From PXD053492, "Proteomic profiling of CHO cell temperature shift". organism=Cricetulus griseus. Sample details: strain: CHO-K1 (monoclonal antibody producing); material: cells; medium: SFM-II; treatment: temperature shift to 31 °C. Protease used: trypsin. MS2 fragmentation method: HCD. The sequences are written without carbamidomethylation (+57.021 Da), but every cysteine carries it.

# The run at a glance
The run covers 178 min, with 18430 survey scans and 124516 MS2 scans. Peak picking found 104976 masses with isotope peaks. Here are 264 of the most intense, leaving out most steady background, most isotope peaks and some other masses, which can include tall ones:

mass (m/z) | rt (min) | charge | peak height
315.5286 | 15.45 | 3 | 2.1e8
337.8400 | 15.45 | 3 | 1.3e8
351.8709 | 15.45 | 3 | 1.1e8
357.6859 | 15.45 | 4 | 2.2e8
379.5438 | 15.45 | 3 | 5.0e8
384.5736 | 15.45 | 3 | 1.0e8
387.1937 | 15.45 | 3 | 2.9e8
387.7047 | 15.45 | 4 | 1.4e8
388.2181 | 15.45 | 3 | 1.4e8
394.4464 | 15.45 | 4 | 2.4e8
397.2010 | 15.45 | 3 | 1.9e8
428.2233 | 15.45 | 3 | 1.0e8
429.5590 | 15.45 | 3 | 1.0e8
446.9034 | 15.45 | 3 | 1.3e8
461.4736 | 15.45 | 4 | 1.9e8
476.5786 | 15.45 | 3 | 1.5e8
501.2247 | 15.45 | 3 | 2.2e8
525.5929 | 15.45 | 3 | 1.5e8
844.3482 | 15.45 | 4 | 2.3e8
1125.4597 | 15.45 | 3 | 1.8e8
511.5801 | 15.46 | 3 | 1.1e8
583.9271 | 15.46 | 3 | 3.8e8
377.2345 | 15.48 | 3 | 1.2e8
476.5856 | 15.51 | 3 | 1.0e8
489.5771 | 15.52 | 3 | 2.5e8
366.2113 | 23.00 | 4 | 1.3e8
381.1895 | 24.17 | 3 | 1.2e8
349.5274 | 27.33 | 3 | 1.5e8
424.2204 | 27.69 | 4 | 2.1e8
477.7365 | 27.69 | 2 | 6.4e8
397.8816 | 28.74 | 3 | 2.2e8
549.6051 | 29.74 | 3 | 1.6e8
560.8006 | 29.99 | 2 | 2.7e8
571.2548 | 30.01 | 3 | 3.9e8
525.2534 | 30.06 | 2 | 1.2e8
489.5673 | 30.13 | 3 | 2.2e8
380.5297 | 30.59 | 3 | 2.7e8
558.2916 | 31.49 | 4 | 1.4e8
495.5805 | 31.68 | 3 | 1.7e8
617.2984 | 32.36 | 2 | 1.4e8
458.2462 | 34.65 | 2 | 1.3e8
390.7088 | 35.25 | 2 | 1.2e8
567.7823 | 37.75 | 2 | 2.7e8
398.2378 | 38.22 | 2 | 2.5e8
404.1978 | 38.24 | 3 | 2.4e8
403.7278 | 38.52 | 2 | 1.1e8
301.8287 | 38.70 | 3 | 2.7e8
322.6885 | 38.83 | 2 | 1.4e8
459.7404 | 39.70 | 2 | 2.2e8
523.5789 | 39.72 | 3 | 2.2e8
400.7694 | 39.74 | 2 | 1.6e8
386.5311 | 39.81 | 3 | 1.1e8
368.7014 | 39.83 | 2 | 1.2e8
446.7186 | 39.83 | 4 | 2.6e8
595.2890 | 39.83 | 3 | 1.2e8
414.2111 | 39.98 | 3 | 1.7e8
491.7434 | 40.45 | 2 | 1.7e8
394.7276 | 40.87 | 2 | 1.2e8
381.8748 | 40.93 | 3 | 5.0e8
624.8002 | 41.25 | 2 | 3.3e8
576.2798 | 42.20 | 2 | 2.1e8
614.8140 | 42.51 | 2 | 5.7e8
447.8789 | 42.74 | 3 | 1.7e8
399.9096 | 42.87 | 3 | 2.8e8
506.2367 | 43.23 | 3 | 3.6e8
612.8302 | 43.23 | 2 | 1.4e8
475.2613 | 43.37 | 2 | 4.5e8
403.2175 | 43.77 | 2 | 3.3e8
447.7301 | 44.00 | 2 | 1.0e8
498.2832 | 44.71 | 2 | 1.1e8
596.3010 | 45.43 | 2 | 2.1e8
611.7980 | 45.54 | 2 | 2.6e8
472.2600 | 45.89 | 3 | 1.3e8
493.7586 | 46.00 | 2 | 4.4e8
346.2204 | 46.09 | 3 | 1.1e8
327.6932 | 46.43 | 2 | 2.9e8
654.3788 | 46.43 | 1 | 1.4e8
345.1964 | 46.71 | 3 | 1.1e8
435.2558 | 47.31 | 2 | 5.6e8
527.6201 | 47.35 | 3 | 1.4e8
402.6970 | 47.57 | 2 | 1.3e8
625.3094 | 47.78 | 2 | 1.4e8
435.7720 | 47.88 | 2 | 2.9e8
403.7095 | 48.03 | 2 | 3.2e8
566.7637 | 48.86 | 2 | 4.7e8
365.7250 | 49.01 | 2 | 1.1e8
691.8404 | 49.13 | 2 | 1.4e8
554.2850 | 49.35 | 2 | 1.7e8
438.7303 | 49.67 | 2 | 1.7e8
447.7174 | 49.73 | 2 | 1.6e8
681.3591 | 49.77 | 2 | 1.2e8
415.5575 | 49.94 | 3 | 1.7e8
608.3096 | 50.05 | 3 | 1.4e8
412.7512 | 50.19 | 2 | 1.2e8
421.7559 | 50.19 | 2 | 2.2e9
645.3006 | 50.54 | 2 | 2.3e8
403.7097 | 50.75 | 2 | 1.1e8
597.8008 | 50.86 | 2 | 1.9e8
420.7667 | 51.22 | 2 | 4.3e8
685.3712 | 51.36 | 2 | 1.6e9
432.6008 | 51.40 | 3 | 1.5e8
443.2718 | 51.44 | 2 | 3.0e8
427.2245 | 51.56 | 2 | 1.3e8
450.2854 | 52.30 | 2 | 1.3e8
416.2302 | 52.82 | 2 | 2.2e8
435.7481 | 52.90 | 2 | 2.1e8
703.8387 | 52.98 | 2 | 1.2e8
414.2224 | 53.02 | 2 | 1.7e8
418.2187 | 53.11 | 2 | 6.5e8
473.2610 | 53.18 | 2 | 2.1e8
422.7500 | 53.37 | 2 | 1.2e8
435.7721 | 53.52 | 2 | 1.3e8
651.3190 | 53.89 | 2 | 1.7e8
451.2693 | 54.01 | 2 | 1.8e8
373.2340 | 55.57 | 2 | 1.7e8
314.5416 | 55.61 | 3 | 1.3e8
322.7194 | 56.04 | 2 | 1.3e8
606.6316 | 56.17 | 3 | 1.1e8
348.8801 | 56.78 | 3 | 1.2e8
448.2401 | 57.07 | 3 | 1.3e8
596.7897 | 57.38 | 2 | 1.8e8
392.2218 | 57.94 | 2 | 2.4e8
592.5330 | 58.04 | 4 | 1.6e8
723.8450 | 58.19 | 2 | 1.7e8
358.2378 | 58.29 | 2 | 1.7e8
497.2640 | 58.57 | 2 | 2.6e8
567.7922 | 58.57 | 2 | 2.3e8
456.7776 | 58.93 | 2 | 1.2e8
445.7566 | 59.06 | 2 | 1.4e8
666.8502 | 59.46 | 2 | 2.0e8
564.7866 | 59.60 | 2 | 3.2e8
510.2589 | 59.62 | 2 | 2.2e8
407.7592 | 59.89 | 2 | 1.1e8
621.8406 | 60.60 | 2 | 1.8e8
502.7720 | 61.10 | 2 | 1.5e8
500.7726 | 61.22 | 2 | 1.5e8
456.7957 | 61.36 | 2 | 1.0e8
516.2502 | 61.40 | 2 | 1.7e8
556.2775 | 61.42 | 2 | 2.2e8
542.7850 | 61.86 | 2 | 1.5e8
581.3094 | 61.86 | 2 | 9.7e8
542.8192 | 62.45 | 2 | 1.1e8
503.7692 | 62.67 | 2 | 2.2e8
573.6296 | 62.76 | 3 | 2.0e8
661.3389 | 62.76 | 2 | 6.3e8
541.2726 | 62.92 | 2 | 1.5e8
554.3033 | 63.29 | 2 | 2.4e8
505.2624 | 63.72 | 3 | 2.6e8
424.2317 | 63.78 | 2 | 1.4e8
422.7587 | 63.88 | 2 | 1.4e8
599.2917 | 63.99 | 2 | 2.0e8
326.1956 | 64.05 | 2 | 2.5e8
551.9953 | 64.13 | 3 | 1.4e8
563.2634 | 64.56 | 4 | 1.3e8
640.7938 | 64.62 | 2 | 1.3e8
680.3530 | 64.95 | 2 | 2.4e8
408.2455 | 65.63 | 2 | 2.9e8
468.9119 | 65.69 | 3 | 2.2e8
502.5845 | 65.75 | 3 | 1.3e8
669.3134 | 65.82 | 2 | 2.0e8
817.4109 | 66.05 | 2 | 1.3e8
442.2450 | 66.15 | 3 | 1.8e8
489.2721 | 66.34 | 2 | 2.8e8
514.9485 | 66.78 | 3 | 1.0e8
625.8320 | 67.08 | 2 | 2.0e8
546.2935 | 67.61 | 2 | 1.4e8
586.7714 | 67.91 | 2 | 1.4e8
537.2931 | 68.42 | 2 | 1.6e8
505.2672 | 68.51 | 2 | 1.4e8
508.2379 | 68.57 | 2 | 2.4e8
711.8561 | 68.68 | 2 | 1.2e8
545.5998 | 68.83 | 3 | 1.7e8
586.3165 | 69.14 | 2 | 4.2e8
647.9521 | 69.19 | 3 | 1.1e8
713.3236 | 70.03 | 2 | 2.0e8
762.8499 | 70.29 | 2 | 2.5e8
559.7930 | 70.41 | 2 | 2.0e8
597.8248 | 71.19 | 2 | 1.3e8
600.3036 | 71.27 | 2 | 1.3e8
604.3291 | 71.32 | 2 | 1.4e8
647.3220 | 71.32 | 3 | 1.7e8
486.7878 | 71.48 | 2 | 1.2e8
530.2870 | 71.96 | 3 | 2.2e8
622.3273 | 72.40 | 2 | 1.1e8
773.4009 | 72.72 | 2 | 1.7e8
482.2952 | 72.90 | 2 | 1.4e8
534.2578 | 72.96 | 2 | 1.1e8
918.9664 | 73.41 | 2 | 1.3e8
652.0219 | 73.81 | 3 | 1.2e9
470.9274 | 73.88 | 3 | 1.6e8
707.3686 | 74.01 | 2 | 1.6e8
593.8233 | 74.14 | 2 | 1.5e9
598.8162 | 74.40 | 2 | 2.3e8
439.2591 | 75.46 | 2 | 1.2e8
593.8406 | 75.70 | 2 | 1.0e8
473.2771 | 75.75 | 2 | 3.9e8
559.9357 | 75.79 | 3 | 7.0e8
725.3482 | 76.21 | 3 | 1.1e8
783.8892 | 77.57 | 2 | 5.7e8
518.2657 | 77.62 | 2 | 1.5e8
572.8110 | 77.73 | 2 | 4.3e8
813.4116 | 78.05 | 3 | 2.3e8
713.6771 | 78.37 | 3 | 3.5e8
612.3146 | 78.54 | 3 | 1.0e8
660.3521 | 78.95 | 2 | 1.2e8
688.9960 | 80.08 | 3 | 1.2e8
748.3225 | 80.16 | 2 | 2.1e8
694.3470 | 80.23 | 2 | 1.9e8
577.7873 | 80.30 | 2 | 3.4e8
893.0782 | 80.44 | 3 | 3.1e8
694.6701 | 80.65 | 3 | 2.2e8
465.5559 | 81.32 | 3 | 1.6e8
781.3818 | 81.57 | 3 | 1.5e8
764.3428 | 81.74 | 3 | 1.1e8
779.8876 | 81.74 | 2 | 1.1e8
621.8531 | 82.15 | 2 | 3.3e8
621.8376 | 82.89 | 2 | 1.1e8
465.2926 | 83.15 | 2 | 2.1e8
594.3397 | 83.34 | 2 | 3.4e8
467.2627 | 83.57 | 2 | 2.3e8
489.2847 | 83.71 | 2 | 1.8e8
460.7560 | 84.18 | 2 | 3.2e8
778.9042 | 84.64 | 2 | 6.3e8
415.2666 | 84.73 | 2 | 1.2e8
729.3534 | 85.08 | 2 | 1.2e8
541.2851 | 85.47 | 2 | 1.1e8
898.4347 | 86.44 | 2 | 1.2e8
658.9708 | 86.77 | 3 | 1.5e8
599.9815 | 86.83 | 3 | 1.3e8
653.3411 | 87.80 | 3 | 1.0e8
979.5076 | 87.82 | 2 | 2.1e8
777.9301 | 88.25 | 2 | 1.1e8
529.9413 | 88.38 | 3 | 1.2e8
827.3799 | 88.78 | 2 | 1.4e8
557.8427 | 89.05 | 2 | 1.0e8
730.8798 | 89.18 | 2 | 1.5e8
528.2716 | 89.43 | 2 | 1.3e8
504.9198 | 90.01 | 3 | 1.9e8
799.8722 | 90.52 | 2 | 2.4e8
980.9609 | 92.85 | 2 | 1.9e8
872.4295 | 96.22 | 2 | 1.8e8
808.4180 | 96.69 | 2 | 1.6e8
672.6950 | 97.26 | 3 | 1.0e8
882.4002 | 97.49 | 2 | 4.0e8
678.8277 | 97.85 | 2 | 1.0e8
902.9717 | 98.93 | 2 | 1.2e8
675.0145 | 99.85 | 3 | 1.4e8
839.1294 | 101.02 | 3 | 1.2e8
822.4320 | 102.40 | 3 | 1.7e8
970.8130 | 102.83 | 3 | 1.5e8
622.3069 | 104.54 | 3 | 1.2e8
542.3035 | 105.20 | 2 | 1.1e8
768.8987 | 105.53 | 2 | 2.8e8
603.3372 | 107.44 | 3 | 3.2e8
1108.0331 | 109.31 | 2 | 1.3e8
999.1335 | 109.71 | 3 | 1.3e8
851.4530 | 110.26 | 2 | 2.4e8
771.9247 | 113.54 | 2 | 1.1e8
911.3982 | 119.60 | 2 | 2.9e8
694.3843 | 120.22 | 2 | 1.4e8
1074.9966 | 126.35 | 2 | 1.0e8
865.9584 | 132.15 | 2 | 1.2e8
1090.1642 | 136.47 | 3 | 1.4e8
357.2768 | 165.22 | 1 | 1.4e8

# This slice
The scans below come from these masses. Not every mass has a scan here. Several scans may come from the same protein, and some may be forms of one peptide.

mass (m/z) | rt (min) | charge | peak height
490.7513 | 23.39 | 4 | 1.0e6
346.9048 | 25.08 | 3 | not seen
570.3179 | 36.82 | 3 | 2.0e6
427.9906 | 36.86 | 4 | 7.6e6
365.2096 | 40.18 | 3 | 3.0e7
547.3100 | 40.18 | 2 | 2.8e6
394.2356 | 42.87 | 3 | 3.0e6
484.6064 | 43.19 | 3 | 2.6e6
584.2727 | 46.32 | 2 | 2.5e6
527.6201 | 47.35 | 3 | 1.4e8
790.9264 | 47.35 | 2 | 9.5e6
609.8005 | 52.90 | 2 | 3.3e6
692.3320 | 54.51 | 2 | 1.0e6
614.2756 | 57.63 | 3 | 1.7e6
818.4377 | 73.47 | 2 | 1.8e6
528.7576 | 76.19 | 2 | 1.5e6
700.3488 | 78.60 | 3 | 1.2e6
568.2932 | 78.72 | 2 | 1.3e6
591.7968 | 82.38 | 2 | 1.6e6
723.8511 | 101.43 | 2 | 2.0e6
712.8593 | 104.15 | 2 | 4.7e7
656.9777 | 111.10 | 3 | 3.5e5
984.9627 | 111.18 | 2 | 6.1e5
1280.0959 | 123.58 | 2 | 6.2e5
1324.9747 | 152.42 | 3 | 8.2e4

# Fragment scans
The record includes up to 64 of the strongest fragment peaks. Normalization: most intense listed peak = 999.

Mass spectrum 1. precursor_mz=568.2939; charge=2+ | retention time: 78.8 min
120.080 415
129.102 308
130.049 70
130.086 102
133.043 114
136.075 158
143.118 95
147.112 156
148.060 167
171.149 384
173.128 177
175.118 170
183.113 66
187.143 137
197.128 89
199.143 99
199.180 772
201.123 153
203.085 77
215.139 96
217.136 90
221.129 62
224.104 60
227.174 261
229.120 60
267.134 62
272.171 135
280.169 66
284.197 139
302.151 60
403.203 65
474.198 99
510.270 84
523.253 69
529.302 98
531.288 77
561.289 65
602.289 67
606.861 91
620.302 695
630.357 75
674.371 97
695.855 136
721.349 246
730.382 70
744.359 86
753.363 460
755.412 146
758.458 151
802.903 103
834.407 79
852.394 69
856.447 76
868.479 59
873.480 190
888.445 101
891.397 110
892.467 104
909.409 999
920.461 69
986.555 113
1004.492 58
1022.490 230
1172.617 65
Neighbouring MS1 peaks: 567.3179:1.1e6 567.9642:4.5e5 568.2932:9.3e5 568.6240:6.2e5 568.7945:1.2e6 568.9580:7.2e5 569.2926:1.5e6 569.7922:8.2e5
Candidate: ILGMTPGFGDK
Match confidence: confident, 99%
From: Glutamate dehydrogenase 1, mitochondrial (Glud1, A0A8C2MML4)
Marked peaks: y1 +K 147.112, y5 523.253, y6 +P 620.302, y7 +T 721.349, y8 +M 852.394, y9 +G 909.409, y10 +L 1022.490, b2 +IL 227.174, b3 +G 284.197, y1-H2O 129.102, y1-NH3 130.086, y6-H2O 602.289, y9-H2O 891.397, y10-H2O 1004.492, b9-H2O 856.447, a2 199.180, LGM internal 302.151, LGMT internal 403.203, PGFGD internal 474.198, imm. F 120.080

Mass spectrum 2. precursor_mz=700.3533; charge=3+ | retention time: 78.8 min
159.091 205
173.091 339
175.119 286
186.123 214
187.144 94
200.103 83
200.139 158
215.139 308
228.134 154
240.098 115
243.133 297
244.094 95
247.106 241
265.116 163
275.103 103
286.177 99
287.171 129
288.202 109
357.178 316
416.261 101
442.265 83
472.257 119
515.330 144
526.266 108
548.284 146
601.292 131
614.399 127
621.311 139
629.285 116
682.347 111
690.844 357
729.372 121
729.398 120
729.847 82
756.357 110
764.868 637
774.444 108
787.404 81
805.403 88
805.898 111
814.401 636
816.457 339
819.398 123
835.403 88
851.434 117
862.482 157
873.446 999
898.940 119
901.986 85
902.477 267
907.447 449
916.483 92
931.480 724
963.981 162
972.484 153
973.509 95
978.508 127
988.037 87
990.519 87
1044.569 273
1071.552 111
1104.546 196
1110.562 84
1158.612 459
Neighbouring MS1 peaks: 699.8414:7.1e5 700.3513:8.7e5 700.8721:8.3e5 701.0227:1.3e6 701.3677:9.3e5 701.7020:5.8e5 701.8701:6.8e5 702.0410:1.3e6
Candidate: TALWVATDHNTDNTSAILR
Match confidence: confident, 99%
From: procollagen galactosyltransferase (A0A8C2MF20)
Marked peaks: y1 +R 175.119, y2 +L 288.202, y7 774.444, y9 +TD 990.519, y10 +N 1104.546, y11++ +H 621.311, y14++ +ATD 764.868, y15++ +V 814.401, y16++ +W 907.447, y17++ +L 963.981, b2 +TA 173.091, b3 +L 286.177, b4 +W 472.257, y14-NH3++ 756.357, y15-H2O++ 805.403, y15-NH3++ 805.898, y16-NH3++ 898.940, imm. W 159.091

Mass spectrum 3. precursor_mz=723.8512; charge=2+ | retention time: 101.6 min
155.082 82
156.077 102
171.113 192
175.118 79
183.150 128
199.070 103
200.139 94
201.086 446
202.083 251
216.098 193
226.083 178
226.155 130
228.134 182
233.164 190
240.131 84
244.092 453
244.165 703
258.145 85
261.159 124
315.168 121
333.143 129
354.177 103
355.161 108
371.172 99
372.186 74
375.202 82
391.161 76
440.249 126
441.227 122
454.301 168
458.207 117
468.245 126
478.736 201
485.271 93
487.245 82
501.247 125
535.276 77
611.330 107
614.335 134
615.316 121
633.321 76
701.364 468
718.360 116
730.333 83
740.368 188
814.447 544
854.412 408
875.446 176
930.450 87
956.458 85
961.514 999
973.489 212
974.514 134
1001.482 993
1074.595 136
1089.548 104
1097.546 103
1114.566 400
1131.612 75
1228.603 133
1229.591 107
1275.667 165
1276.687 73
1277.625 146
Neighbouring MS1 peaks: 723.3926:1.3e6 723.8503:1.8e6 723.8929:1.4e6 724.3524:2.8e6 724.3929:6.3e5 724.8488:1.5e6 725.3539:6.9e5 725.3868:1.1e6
Candidate: GVFHGIENFINEA
Match confidence: confident, 99%
From: Glutamate dehydrogenase 1, mitochondrial (Glud1, A0A8C2MML4)
Marked peaks: y3 +NEA 333.143, b4 441.227, b6 +GI 611.330, b7 +E 740.368, b8 +N 854.412, b9 +F 1001.482, b9++ 501.247, b10 +I 1114.566, b11 +N 1228.603, y2-H2O 201.086, b10-NH3 1097.546, a9 973.489, NFI internal 375.202, ENF internal 391.161

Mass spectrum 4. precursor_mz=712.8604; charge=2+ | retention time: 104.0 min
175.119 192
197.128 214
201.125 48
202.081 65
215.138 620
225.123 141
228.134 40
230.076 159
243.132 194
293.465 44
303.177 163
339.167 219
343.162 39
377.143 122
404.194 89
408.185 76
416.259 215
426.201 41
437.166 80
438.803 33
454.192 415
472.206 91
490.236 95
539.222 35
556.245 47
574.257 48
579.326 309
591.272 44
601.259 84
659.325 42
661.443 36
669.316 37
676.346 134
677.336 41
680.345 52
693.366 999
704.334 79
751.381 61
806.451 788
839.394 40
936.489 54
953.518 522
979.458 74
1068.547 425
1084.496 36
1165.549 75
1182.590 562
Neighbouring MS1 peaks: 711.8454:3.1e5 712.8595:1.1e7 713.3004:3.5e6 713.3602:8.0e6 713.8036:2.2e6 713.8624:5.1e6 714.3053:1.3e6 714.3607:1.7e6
Candidate: ELNDFINYLQR
Match confidence: confident, 99%
From: Protein disulfide-isomerase (A0A8C2LPG3)
Marked peaks: y1 +R 175.119, y2 +Q 303.177, y3 +L 416.259, y4 +Y 579.326, y5 +N 693.366, y6 +I 806.451, y7 +F 953.518, y8 +D 1068.547, y9 +N 1182.590, b2 +EL 243.132, b4 +ND 472.206, y5-NH3 676.346, y7-NH3 936.489, y9-NH3 1165.549, b2-H2O 225.123, b3-H2O 339.167, b4-H2O 454.192, b5-H2O 601.259, a2 215.138, ND-CO internal 202.081, LN internal 228.134, ND internal 230.076, LND internal 343.162, NDF internal 377.143

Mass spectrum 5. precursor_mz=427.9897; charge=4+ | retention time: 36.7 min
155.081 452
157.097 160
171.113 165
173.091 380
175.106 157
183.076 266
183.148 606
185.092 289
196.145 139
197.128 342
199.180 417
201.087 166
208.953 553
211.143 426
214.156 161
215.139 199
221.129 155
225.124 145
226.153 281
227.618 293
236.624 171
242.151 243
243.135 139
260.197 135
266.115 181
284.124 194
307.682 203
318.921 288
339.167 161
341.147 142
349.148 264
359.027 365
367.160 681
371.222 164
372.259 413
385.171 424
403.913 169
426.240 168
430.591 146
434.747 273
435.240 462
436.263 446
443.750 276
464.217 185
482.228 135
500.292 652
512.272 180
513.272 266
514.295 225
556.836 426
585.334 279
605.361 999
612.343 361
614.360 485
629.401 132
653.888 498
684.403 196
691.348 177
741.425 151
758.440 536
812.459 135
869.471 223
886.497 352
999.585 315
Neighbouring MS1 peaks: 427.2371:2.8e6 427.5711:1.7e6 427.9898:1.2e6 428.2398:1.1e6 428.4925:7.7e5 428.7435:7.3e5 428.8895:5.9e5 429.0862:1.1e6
Candidate: EATTPPIIQEEKPKK
Match confidence: confident, 99%
From: Protein disulfide-isomerase (A0A8C2LPG3)
Marked peaks: y3 +PKK 372.259, y5 +EK 629.401, y6 +E 758.440, y7 +Q 886.497, y7++ 443.750, y8 +I 999.585, y8++ 500.292, y9++ +I 556.836, y10++ +P 605.361, y10+++ 403.913, y11++ +P 653.888, y11+++ 436.263, b2 +EA 201.087, y7-NH3 869.471, y7-H2O++ 434.747, y7-NH3++ 435.240, b2-H2O 183.076, b3-H2O 284.124, b4-H2O 385.171, b5-H2O 482.228, a2 173.091, PI-CO internal 183.148, PI internal 211.143, IQ-CO internal 214.156, KP internal 226.153, IQ internal 242.151

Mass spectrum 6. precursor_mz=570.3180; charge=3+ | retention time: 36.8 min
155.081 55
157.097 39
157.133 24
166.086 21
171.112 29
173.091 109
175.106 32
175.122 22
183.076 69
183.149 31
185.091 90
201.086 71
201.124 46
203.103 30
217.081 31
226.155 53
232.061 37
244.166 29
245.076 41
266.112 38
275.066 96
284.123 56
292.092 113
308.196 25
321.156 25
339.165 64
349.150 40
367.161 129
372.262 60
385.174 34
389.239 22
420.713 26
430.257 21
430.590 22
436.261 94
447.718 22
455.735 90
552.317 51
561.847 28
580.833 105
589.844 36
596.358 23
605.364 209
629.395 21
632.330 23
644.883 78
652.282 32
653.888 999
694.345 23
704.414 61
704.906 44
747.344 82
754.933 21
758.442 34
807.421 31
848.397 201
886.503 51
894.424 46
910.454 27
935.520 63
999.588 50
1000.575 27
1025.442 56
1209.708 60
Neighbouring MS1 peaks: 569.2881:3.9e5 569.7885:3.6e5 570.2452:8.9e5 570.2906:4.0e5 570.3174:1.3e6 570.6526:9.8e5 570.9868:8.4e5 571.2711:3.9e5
Same neutral mass as scan 5, in a different charge state and at about the same time. Recurring here: that scan's b2, y3, y5, y6, y7, y8, y10++ and y11++.
Candidate: EATTPPIIQEEKPKK
Match confidence: confident, 98%
From: Protein disulfide-isomerase (A0A8C2LPG3)
Marked peaks: y3 +PKK 372.262, y5 +EK 629.395, y6 +E 758.442, y7 +Q 886.503, y8 +I 999.588, y10 +PI 1209.708, y10++ 605.364, y11++ +P 653.888, y12++ +T 704.414, y13++ +T 754.933, b2 +EA 201.086, y10-H2O++ 596.358, y11-H2O++ 644.883, b2-H2O 183.076, b3-H2O 284.123, b4-H2O 385.174, a2 173.091, TT-CO internal 175.106, TT-H2O internal 185.091, TT internal 203.103, KP internal 226.155, PPI internal 308.196

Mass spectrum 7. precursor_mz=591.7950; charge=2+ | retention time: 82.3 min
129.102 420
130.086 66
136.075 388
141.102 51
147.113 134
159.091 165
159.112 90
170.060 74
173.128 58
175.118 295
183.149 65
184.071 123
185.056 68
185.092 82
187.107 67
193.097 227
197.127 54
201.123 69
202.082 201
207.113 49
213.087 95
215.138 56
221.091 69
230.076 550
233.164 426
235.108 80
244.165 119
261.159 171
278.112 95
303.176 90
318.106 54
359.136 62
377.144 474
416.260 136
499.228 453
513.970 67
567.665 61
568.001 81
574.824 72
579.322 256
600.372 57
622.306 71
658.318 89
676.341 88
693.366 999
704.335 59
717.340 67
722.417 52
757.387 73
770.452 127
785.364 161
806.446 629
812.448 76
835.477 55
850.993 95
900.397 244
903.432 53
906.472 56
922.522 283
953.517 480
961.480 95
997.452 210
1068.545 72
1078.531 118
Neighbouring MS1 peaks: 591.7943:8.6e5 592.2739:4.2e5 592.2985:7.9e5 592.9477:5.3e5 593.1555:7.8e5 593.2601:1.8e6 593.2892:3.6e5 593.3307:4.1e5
Compared with scan 4, the neutral mass is about 242.13 Da lighter. Recurring here: that scan's y1, y2, y3, y4, y5, y6, y7 and y8. Moved by the same mass: that scan's b4 to 230.076 (b2 here).
Candidate: NDFINYLQR
Match confidence: confident, 99%
From: Protein disulfide-isomerase (A0A8C2LPG3)
Marked peaks: y1 +R 175.118, y2 +Q 303.176, y3 +L 416.260, y4 +Y 579.322, y5 +N 693.366, y6 +I 806.446, y7 +F 953.517, y8 +D 1068.545, b2 +ND 230.076, b3 +F 377.144, y5-NH3 676.341, b3-H2O 359.136, a2 202.082, FI-CO internal 233.164, FI internal 261.159, NY internal 278.112, imm. Y 136.075

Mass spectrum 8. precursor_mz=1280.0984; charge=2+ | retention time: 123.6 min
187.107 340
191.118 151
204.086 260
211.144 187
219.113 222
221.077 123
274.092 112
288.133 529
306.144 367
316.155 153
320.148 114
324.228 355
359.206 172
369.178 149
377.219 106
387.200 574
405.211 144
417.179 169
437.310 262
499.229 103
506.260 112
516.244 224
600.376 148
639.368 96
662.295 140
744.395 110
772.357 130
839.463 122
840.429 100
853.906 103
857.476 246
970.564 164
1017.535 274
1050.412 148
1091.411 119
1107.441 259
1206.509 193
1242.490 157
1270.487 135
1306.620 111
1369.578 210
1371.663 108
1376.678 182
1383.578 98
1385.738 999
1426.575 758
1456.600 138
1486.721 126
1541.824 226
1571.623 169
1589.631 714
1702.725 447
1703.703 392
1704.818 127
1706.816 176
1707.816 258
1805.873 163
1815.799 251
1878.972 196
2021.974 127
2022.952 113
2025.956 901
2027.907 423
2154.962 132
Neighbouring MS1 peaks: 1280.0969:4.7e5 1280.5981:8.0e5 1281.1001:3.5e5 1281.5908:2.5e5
Candidate: AFSVEPLLIYPTHYTGDDGYVSD
Match confidence: confident, 99%
From: procollagen galactosyltransferase (A0A8C2MF20)
Marked peaks: y2 +SD 221.077, y3 +V 320.148, y10 1091.411, y13 +PTH 1426.575, y14 +Y 1589.631, y15 +I 1702.725, y16 +L 1815.799, y18 +PL 2025.956, y19 +E 2154.962, b2 +AF 219.113, b3 +S 306.144, b4 +V 405.211, b7 +EPL 744.395, b8 +L 857.476, b9 +I 970.564, y14-H2O 1571.623, b3-H2O 288.133, b4-H2O 387.200, b5-H2O 516.244, b8-H2O 839.463, a2 191.118, a4 377.219, SV internal 187.107, PL internal 211.144, PLL internal 324.228, PLLI internal 437.310, YPTH internal 499.229, PLLIY internal 600.376

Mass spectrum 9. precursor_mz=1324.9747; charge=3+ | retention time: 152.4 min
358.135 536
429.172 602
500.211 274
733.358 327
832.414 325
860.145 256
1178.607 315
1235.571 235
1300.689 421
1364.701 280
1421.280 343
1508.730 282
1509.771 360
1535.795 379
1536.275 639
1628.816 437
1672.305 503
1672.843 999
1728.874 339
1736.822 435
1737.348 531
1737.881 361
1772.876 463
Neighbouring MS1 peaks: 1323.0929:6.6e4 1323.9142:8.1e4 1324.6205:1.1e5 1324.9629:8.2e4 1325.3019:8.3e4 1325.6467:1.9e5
Candidate: DQNAAESWDN[Deamidated]LEADLIELSHLVTDFSLLVNSQQEK
Match confidence: tentative, 60%
Could also be: DQNAAESWDNLEADLIELSHLVTDFSLLVNSQQEK at M+1 - doubtful, 25%
Either deamidation, or the instrument picked a heavier isotope.
From: Syntaxin-17 (Stx17, A0A3L7I304)
Marked peaks, taking the likeliest candidate: y7 832.414, y24++ 1364.701, y27++ +DN[Deamidated]L 1536.275, y29++ +SW 1672.843, y30++ +E 1737.348, y31++ +A 1772.876, b3 +DQN 358.135, b4 +A 429.172, b5 +A 500.211

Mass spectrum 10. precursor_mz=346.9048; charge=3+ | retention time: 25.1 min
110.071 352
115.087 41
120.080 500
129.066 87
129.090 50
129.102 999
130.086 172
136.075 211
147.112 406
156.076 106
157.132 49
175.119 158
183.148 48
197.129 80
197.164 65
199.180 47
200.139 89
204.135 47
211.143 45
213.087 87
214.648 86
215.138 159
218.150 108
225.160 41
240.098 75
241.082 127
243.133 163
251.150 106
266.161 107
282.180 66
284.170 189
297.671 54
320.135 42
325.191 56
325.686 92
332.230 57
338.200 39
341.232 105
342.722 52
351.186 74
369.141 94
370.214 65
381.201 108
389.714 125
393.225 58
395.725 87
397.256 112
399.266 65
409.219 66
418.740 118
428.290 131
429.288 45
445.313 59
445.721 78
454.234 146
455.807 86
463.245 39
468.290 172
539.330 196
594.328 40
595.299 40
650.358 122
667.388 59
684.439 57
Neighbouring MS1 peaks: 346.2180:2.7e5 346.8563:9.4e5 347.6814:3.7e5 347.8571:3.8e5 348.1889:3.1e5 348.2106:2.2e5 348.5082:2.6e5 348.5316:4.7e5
Candidate: KLLGAKPLAK
Match confidence: confident, 99%
From: procollagen galactosyltransferase (A0A8C2MF20)
Marked peaks: y1 +K 147.112, y2 +A 218.150, y4 +PL 428.290, y4++ 214.648, y7 +GAK 684.439, y7++ 342.722, y8++ +L 399.266, y9++ +L 455.807, y1-H2O 129.102, y1-NH3 130.086, y2-H2O 200.139, b2-NH3 225.160, parent-NH3+++ 341.232

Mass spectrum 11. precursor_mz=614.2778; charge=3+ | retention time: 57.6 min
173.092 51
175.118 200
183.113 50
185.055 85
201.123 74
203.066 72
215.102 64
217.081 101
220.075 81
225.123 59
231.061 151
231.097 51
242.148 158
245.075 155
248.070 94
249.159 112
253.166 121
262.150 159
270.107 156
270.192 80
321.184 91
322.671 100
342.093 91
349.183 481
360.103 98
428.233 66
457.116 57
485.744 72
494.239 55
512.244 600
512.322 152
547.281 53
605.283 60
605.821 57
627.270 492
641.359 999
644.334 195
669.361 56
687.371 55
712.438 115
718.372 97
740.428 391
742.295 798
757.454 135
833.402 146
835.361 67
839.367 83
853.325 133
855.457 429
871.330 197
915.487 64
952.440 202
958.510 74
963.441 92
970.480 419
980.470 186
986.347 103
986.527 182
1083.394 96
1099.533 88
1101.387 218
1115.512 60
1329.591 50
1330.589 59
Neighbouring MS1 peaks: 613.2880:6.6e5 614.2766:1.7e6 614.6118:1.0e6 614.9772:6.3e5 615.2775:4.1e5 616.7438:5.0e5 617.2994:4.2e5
Candidate: IRLEEVDDEDDYSSR
Match confidence: confident, 99%
From: Calpain-1 catalytic subunit (I79_024883, G3ILW1)
Marked peaks: y1 +R 175.118, y2 +S 262.150, y3 +S 349.183, y4 +Y 512.244, y5 +D 627.270, y6 +D 742.295, y7 +E 871.330, y9 +DD 1101.387, b2 +IR 270.192, b4 +LE 512.322, b5 +E 641.359, b5++ 321.184, b6 +V 740.428, b7 +D 855.457, b7++ 428.233, b8 +D 970.480, b8++ 485.744, b9 +E 1099.533, b11 +DD 1329.591, y4-H2O 494.239, y7-H2O 853.325, y9-H2O 1083.394, b2-NH3 253.166, a6 712.438, DD-CO internal 203.066, VD internal 215.102, DE-CO internal 217.081, DD internal 231.061, DE internal 245.075, DDE-H2O internal 342.093, DDE internal 360.103, b11 isotope 1330.589

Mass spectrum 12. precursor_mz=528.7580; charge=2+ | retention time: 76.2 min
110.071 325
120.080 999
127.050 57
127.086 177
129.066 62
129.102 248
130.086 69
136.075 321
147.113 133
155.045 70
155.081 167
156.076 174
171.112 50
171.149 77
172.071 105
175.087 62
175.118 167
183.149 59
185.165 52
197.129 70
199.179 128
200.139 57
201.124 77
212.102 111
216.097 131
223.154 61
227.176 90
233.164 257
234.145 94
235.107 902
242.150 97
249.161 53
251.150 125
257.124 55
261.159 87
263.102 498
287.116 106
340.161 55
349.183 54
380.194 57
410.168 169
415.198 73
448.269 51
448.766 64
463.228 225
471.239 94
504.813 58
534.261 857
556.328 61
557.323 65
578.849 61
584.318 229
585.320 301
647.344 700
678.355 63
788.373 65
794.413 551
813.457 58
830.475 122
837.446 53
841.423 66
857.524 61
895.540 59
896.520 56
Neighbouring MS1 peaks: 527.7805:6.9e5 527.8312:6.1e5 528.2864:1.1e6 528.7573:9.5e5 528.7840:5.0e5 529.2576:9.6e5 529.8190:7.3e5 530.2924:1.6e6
Candidate: DFFLANSSR
Match confidence: confident, 99%
From: Calpain-1 catalytic subunit (I79_024883, G3ILW1)
Marked peaks: y1 +R 175.118, y3 +SS 349.183, y4 +N 463.228, y5 +A 534.261, y6 +L 647.344, y7 +F 794.413, y8++ +F 471.239, b2 +DF 263.102, b3 +F 410.168, a2 235.107, FL-CO internal 233.164, FL internal 261.159, imm. F 120.080

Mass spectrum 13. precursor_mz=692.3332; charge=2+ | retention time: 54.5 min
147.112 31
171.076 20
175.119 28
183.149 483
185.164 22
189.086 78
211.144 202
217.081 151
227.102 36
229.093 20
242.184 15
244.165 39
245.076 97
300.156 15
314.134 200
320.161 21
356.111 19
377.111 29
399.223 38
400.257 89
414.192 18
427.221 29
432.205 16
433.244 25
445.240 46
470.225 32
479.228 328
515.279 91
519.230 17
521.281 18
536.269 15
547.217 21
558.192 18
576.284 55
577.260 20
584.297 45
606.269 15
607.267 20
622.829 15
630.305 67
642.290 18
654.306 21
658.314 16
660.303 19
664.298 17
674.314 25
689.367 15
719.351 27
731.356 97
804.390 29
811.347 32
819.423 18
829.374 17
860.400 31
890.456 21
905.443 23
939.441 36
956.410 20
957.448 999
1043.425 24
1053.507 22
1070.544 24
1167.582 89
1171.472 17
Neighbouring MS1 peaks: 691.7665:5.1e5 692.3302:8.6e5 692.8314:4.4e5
Candidate: SEPIPETN[Deamidated]DGPVK
Match confidence: confident, 99%
From: Protein disulfide-isomerase (A0A8C2LPG3)
Marked peaks: y1 +K 147.112, y4 +GPV 400.257, y5 +D 515.279, y6 +N[Deamidated] 630.305, y7 +T 731.356, y8 +E 860.400, y9 +P 957.448, y9++ 479.228, y10 +I 1070.544, y11 +P 1167.582, y11++ 584.297, b2 +SE 217.081, b3 +P 314.134, b4 +I 427.221, y9-H2O 939.441, y9-H2O++ 470.225, y10-NH3 1053.507, a2 189.086, a4 399.223, PI-CO internal 183.149, PI internal 211.144, EP internal 227.102

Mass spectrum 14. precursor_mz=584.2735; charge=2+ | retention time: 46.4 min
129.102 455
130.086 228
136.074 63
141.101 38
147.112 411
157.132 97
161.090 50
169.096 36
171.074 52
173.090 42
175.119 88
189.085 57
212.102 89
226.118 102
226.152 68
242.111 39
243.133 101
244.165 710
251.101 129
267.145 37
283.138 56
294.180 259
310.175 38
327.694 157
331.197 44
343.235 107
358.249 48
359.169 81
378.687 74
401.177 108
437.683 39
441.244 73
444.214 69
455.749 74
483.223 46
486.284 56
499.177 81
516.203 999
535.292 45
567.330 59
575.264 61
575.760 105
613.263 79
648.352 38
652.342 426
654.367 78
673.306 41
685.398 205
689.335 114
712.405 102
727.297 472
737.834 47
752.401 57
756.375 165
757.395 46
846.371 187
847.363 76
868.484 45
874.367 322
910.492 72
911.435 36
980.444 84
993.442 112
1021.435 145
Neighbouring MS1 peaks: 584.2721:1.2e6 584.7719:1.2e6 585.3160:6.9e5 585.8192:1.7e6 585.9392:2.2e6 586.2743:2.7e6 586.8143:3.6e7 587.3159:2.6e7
Candidate: REDDPNFFK
Match confidence: confident, 99%
From: Glutamate dehydrogenase 1, mitochondrial (Glud1, A0A8C2MML4)
Marked peaks: y1 +K 147.112, y2 +F 294.180, y3 +F 441.244, y5 +PN 652.342, b3 +RED 401.177, b4 +D 516.203, b6 +PN 727.297, b7 +F 874.367, b7++ 437.683, b8 +F 1021.435, y1-H2O 129.102, y1-NH3 130.086, b4-NH3 499.177, a7 846.371, a8 993.442, parent-H2O++ 575.264, parent-NH3++ 575.760, PN internal 212.102, PNF internal 359.169

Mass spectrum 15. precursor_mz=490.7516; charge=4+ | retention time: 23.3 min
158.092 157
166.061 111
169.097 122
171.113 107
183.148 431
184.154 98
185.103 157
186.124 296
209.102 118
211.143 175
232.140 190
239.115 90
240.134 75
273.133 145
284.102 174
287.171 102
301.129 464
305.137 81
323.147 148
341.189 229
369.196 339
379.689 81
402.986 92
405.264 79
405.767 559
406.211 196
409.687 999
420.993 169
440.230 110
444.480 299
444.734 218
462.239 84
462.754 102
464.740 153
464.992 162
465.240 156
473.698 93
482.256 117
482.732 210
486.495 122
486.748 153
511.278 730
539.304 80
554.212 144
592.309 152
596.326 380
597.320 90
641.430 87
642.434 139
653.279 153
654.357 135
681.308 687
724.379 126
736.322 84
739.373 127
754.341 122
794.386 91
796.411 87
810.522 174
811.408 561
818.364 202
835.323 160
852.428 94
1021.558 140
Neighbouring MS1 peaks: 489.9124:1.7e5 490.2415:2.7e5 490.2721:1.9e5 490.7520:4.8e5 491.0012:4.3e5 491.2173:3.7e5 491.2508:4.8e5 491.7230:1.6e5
Candidate: NAHACVTGKPISQGGIHGR
Match confidence: confident, 99%
From: Glutamate dehydrogenase 1, mitochondrial (Glud1, A0A8C2MML4)
Marked peaks: y2 +GR 232.140, y3 +H 369.196, y3++ 185.103, y5 +GI 539.304, y6 +G 596.326, y7 +Q 724.379, y8 +S 811.408, y8++ 406.211, y9++ +I 462.754, y10 +P 1021.558, y10++ 511.278, y10+++ 341.189, y13++ +TGK 654.357, y17+++ 592.309, y17++++ 444.480, y18++++ +A 462.239, b3 +NAH 323.147, b5 +AC 554.212, b6 +V 653.279, b7 +T 754.341, b16++ 796.411, y8-NH3 794.386, b3-H2O 305.137, b7-H2O 736.322, a2 158.092, parent-NH3++++ 486.495, TGK internal 287.171, y17++++ isotope 444.734, parent-NH3++++ isotope 486.748

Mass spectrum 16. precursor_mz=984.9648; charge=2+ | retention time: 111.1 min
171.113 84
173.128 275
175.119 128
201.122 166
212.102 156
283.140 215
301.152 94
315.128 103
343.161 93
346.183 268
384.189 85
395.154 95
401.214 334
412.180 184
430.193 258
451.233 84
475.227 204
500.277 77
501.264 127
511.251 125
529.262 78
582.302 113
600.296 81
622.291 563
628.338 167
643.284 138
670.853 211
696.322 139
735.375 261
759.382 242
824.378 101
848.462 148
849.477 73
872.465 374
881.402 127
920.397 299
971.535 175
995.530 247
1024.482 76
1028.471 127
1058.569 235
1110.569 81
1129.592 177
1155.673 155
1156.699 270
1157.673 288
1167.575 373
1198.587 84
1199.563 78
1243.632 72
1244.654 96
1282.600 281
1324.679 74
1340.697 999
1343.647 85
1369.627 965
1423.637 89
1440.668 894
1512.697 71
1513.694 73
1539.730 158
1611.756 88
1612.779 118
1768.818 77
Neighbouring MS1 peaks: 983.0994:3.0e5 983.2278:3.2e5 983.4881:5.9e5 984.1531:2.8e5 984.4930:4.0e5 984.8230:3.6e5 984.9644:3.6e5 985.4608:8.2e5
Candidate: SLGGDVASDGDFLIFEGNR
Match confidence: confident, 99%
From: Transcription elongation factor SPT5 (Supt5h, A0A9J7GLD6)
Marked peaks: y1 +R 175.119, y3 +GN 346.183, y4 +E 475.227, y5 +F 622.291, y6 +I 735.375, y7 +L 848.462, y8 +F 995.530, y9 +D 1110.569, y10 +G 1167.575, y11 +D 1282.600, y12 +S 1369.627, y13 +A 1440.668, y14 +V 1539.730, y17 +GGD 1768.818, b2 +SL 201.122, b5 +GGD 430.193, b6 +V 529.262, b7 +A 600.296, y13-NH3 1423.637, b5-H2O 412.180, b6-H2O 511.251, a2 173.128, a6 501.264, LGGD internal 343.161
Apparently also in the isolation window: VAPPSADLDQGFQEGVPNASVIMQVPER/3 at m/z 984.49, with b2 171.113, y3 401.214, y5 628.338, y6 759.382, y7 872.465, y8 971.535, y9 1058.569, y12 1340.697, b15 1512.697, b16 1611.756

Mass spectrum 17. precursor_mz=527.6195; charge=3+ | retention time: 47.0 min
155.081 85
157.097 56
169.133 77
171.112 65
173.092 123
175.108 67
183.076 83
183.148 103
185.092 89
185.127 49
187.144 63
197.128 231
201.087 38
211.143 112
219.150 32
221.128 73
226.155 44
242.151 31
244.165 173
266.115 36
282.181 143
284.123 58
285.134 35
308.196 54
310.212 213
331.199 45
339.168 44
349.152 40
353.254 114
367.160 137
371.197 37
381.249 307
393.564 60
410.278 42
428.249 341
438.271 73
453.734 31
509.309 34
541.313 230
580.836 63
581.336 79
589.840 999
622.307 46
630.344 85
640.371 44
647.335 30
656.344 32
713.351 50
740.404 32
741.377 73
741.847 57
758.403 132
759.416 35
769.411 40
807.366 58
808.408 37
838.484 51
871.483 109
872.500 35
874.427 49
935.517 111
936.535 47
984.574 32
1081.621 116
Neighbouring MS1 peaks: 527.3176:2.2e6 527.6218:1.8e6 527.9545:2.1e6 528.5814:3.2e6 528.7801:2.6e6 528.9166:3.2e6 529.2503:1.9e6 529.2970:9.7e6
Relative to scan 5, this peptide measures about 128.09 Da lighter. Shared peaks include that scan's b2. Shifted by that mass, divided by the ion's charge: that scan's y3 to 244.165 (y2 here), y6 to 630.344 (y5 here), y7 to 758.403 (y6 here), y8 to 871.483 (y7 here), y10++ to 541.313 (y9++ here).
Candidate: EATTPPIIQEEKPK
Match confidence: confident, 99%
From: Protein disulfide-isomerase (A0A8C2LPG3)
Marked peaks: y2 +PK 244.165, y5 +EEK 630.344, y6 +Q 758.403, y7 +I 871.483, y8 +I 984.574, y9 +P 1081.621, y9++ 541.313, y10++ +P 589.840, y11++ +T 640.371, b2 +EA 201.087, y2-H2O 226.155, y4-H2O++ 242.151, y6-NH3 741.377, y6-NH3++ 371.197, y10-H2O++ 580.836, y10-NH3++ 581.336, b2-H2O 183.076, b3-H2O 284.123, a2 173.092, PI-CO internal 183.148, PI internal 211.143, PPI internal 308.196

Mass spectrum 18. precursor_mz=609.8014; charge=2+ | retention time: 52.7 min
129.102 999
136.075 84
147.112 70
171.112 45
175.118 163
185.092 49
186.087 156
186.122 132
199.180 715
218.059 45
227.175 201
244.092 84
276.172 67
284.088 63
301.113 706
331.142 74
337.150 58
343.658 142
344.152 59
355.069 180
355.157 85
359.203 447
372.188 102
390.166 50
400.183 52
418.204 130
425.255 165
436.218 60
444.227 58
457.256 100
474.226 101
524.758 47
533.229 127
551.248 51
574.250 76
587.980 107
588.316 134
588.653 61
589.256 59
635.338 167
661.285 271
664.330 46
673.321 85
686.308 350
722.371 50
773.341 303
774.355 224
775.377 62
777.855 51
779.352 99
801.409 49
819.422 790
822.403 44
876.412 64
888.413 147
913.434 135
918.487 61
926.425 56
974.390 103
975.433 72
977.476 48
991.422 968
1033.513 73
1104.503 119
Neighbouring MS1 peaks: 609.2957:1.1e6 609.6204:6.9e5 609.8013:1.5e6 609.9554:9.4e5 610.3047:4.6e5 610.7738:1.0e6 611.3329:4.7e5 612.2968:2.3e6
Candidate: ANDVPSPYEVK
Match confidence: confident, 99%
From: Protein disulfide-isomerase (A0A8C2LPG3)
Marked peaks: y1 +K 147.112, y5 635.338, y6 +S 722.371, y7 +P 819.422, y8 +V 918.487, y9 +D 1033.513, b2 +AN 186.087, b3 +D 301.113, b4 +V 400.183, y1-H2O 129.102, y7-H2O 801.409, b3-NH3 284.088, a4 372.188, PYE internal 390.166, PSPYE internal 574.250, PSPYEV internal 673.321, imm. Y 136.075

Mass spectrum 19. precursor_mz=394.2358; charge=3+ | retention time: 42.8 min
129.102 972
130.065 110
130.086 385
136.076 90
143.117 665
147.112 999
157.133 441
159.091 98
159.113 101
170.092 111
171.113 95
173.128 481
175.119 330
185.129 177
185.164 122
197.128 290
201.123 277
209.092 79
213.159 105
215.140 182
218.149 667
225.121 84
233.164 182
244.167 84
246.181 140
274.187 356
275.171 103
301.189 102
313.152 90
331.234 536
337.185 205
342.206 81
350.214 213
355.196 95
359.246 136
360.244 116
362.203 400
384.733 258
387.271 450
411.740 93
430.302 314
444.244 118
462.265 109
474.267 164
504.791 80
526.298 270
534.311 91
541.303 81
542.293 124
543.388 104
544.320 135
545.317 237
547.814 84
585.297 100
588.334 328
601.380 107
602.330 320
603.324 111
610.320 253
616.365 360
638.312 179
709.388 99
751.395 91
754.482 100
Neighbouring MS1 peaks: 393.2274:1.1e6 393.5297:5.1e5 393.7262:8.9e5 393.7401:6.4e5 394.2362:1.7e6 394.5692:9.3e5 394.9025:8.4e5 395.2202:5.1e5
Candidate: LSKDPN[Ammonia-loss]IVIAK
Match confidence: fairly confident, 85%
From: Protein disulfide-isomerase (A0A8C2LPG3)
Marked peaks: y1 +K 147.112, y2 +A 218.149, y3 +I 331.234, y4 +V 430.302, y5 +I 543.388, y10++ 534.311, b2 +LS 201.123, b4 +KD 444.244, b5 +P 541.303, b6 +N[Ammonia-loss] 638.312, b7 +I 751.395, y1-H2O 129.102, y1-NH3 130.086, a2 173.128, a6 610.320

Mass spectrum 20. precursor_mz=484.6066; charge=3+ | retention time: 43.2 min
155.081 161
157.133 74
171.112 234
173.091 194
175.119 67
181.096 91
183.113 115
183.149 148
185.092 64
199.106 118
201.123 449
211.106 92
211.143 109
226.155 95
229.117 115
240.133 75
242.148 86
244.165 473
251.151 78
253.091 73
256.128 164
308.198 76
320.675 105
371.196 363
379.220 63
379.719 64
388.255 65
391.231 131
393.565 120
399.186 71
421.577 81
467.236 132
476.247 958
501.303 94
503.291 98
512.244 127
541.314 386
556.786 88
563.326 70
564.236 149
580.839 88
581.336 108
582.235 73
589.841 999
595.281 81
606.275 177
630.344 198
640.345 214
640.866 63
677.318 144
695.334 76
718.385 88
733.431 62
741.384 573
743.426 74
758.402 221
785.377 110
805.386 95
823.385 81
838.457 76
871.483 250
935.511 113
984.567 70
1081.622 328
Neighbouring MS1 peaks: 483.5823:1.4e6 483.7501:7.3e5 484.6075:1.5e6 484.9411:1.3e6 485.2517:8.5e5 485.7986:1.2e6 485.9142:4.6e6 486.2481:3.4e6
Relative to scan 17, the neutral mass is about 129.04 Da lighter. Recurring here: that scan's y2, y5, y6, y7, y8, y9, y9++ and y10++.
Candidate: ATTPPIIQEEKPK
Match confidence: confident, 99%
From: Protein disulfide-isomerase (A0A8C2LPG3)
Marked peaks: y2 +PK 244.165, y4 +EK 501.303, y4++ 251.151, y5 +E 630.344, y6 +Q 758.402, y7 +I 871.483, y8 +I 984.567, y9 +P 1081.622, y9++ 541.314, y10++ +P 589.841, y10+++ 393.565, b2 +AT 173.091, b4 +TP 371.196, y2-H2O 226.155, y4-H2O++ 242.148, y6-NH3 741.384, y10-H2O++ 580.839, b2-H2O 155.081, b3-H2O 256.128, TP-CO internal 171.112, TP-H2O internal 181.096, PI-CO internal 183.149, TP internal 199.106, PI internal 211.143, PPI internal 308.198, y10-H2O++ isotope 581.336

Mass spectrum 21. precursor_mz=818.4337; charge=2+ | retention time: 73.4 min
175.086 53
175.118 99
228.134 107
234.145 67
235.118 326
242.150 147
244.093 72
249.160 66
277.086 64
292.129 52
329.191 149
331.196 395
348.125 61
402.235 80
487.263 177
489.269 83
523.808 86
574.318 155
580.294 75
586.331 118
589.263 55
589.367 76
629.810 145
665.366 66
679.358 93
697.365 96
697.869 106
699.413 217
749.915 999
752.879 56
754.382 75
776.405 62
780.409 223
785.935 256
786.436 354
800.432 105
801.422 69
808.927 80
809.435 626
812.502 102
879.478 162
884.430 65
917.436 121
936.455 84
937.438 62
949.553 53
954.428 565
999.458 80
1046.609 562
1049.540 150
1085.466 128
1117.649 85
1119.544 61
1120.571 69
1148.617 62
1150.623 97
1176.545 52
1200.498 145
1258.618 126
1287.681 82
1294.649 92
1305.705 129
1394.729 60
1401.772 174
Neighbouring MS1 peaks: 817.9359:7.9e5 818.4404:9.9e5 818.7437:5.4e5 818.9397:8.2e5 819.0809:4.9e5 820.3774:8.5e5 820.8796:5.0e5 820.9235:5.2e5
Candidate: LQM[Oxidation]EAPHIIVGTPGR at M+1
Match confidence: fairly confident, 90%
From: RNA helicase (LOC100769812, A0A8C2LSK1)
Marked peaks: y1 +R 175.118, y3 +PG 329.191, y5 +GT 487.263, y6 +V 586.331, y7 +I 699.413, y8 +I 812.502, y9 +H 949.553, y10 +P 1046.609, y10++ 523.808, y11 +A 1117.649, y13++ +M[Oxidation]E 697.365, b2 +LQ 242.150, b5 +M[Oxidation]EA 589.263, b8 +PHI 936.455, b9 +I 1049.540, b10 +V 1148.617, y13-CH4SO++ 665.366, y14-NH3++ 752.879, parent-CH4SO++ 785.935, parent-H2O++ 808.927, parent-NH3++ 809.435, M[Oxidation]EA internal 348.125, y13++ isotope 697.869, parent-CH4SO++ isotope 786.436

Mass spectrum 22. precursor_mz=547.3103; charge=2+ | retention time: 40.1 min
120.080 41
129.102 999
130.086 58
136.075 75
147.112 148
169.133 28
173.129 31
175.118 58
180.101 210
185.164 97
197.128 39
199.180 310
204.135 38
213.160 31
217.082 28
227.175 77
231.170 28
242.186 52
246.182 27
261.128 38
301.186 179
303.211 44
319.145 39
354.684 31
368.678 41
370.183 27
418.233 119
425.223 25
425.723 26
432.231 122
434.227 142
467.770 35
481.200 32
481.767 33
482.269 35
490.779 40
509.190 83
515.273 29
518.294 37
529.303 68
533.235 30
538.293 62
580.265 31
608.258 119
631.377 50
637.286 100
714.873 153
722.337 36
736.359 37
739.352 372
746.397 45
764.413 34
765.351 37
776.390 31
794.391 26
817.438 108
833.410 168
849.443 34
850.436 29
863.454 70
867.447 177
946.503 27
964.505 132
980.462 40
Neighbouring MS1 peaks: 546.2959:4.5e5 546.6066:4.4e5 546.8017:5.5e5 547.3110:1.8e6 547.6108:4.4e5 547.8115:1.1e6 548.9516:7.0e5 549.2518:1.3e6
Candidate: IIKPCNHVL
Match confidence: confident, 99%
From: Glutamate dehydrogenase 1, mitochondrial (Glud1, A0A8C2MML4)
Marked peaks: y2 +VL 231.170, y4 +NH 482.269, y6 +PC 739.352, y6++ 370.183, y7 +K 867.447, y7++ 434.227, b2 +II 227.175, b7 863.454, b7++ 432.231, b8++ +V 481.767, y2-H2O 213.160, y6-NH3 722.337, a2 199.180, PCNH internal 509.190, PCNHV internal 608.258

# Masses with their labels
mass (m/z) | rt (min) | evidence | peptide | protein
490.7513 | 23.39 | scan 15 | NAHACVTGKPISQGGIHGR | Glud1
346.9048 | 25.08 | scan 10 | KLLGAKPLAK | procollagen galactosyltransferase (A0A8C2MF20)
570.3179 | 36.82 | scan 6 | EATTPPIIQEEKPKK | Protein disulfide-isomerase (A0A8C2LPG3)
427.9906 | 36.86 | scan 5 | EATTPPIIQEEKPKK | Protein disulfide-isomerase (A0A8C2LPG3)
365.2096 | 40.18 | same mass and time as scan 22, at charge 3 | IIKPCNHVL | Glud1
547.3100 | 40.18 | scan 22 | IIKPCNHVL | Glud1
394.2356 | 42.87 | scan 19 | LSKDPN[Ammonia-loss]IVIAK | Protein disulfide-isomerase (A0A8C2LPG3)
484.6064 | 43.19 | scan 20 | ATTPPIIQEEKPK | Protein disulfide-isomerase (A0A8C2LPG3)
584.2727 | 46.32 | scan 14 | REDDPNFFK | Glud1
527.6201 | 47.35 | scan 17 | EATTPPIIQEEKPK | Protein disulfide-isomerase (A0A8C2LPG3)
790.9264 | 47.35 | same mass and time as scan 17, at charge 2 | EATTPPIIQEEKPK | Protein disulfide-isomerase (A0A8C2LPG3)
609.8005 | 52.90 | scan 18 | ANDVPSPYEVK | Protein disulfide-isomerase (A0A8C2LPG3)
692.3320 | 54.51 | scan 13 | SEPIPETN[Deamidated]DGPVK | Protein disulfide-isomerase (A0A8C2LPG3)
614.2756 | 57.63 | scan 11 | IRLEEVDDEDDYSSR | Calpain-1 catalytic subunit (G3ILW1)
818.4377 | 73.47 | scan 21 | LQM[Oxidation]EAPHIIVGTPGR at M+1 | RNA helicase (A0A8C2LSK1)
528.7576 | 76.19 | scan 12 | DFFLANSSR | Calpain-1 catalytic subunit (G3ILW1)
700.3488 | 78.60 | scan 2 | TALWVATDHNTDNTSAILR | procollagen galactosyltransferase (A0A8C2MF20)
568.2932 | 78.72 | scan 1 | ILGMTPGFGDK | Glud1
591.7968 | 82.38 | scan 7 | NDFINYLQR | Protein disulfide-isomerase (A0A8C2LPG3)
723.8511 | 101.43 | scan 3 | GVFHGIENFINEA | Glud1
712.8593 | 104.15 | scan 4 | ELNDFINYLQR | Protein disulfide-isomerase (A0A8C2LPG3)
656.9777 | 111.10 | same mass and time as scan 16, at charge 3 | SLGGDVASDGDFLIFEGNR | Supt5h
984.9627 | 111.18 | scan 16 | SLGGDVASDGDFLIFEGNR | Supt5h
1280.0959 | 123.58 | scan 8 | AFSVEPLLIYPTHYTGDDGYVSD | procollagen galactosyltransferase (A0A8C2MF20)
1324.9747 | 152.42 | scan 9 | DQNAAESWDN[Deamidated]LEADLIELSHLVTDFSLLVNSQQEK (uncertain) | Stx17

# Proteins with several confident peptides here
- Scans 1, 3, 14, 15 and 22: 5 peptides of Glutamate dehydrogenase 1, mitochondrial (Glud1, A0A8C2MML4). These scans cover residues 60-68, 108-116, 250-268, 275-287 and 292-302 of its 558 residues.
- Scans 2, 8 and 10: 3 peptides of procollagen galactosyltransferase (A0A8C2MF20). These scans cover residues 78-96, 502-511 and 542-564 of its 616 residues.
- Scans 4, 5, 6, 7, 13, 17, 18, 19 and 20: 8 peptides of Protein disulfide-isomerase (A0A8C2LPG3). These scans cover residues 367-379, 423-433, 438-448 and 472-497 of its 505 residues.
- Scans 11 and 12: 2 peptides of Calpain-1 catalytic subunit (I79_024883, G3ILW1). These scans cover residues 399-413 and 462-470 of its 740 residues.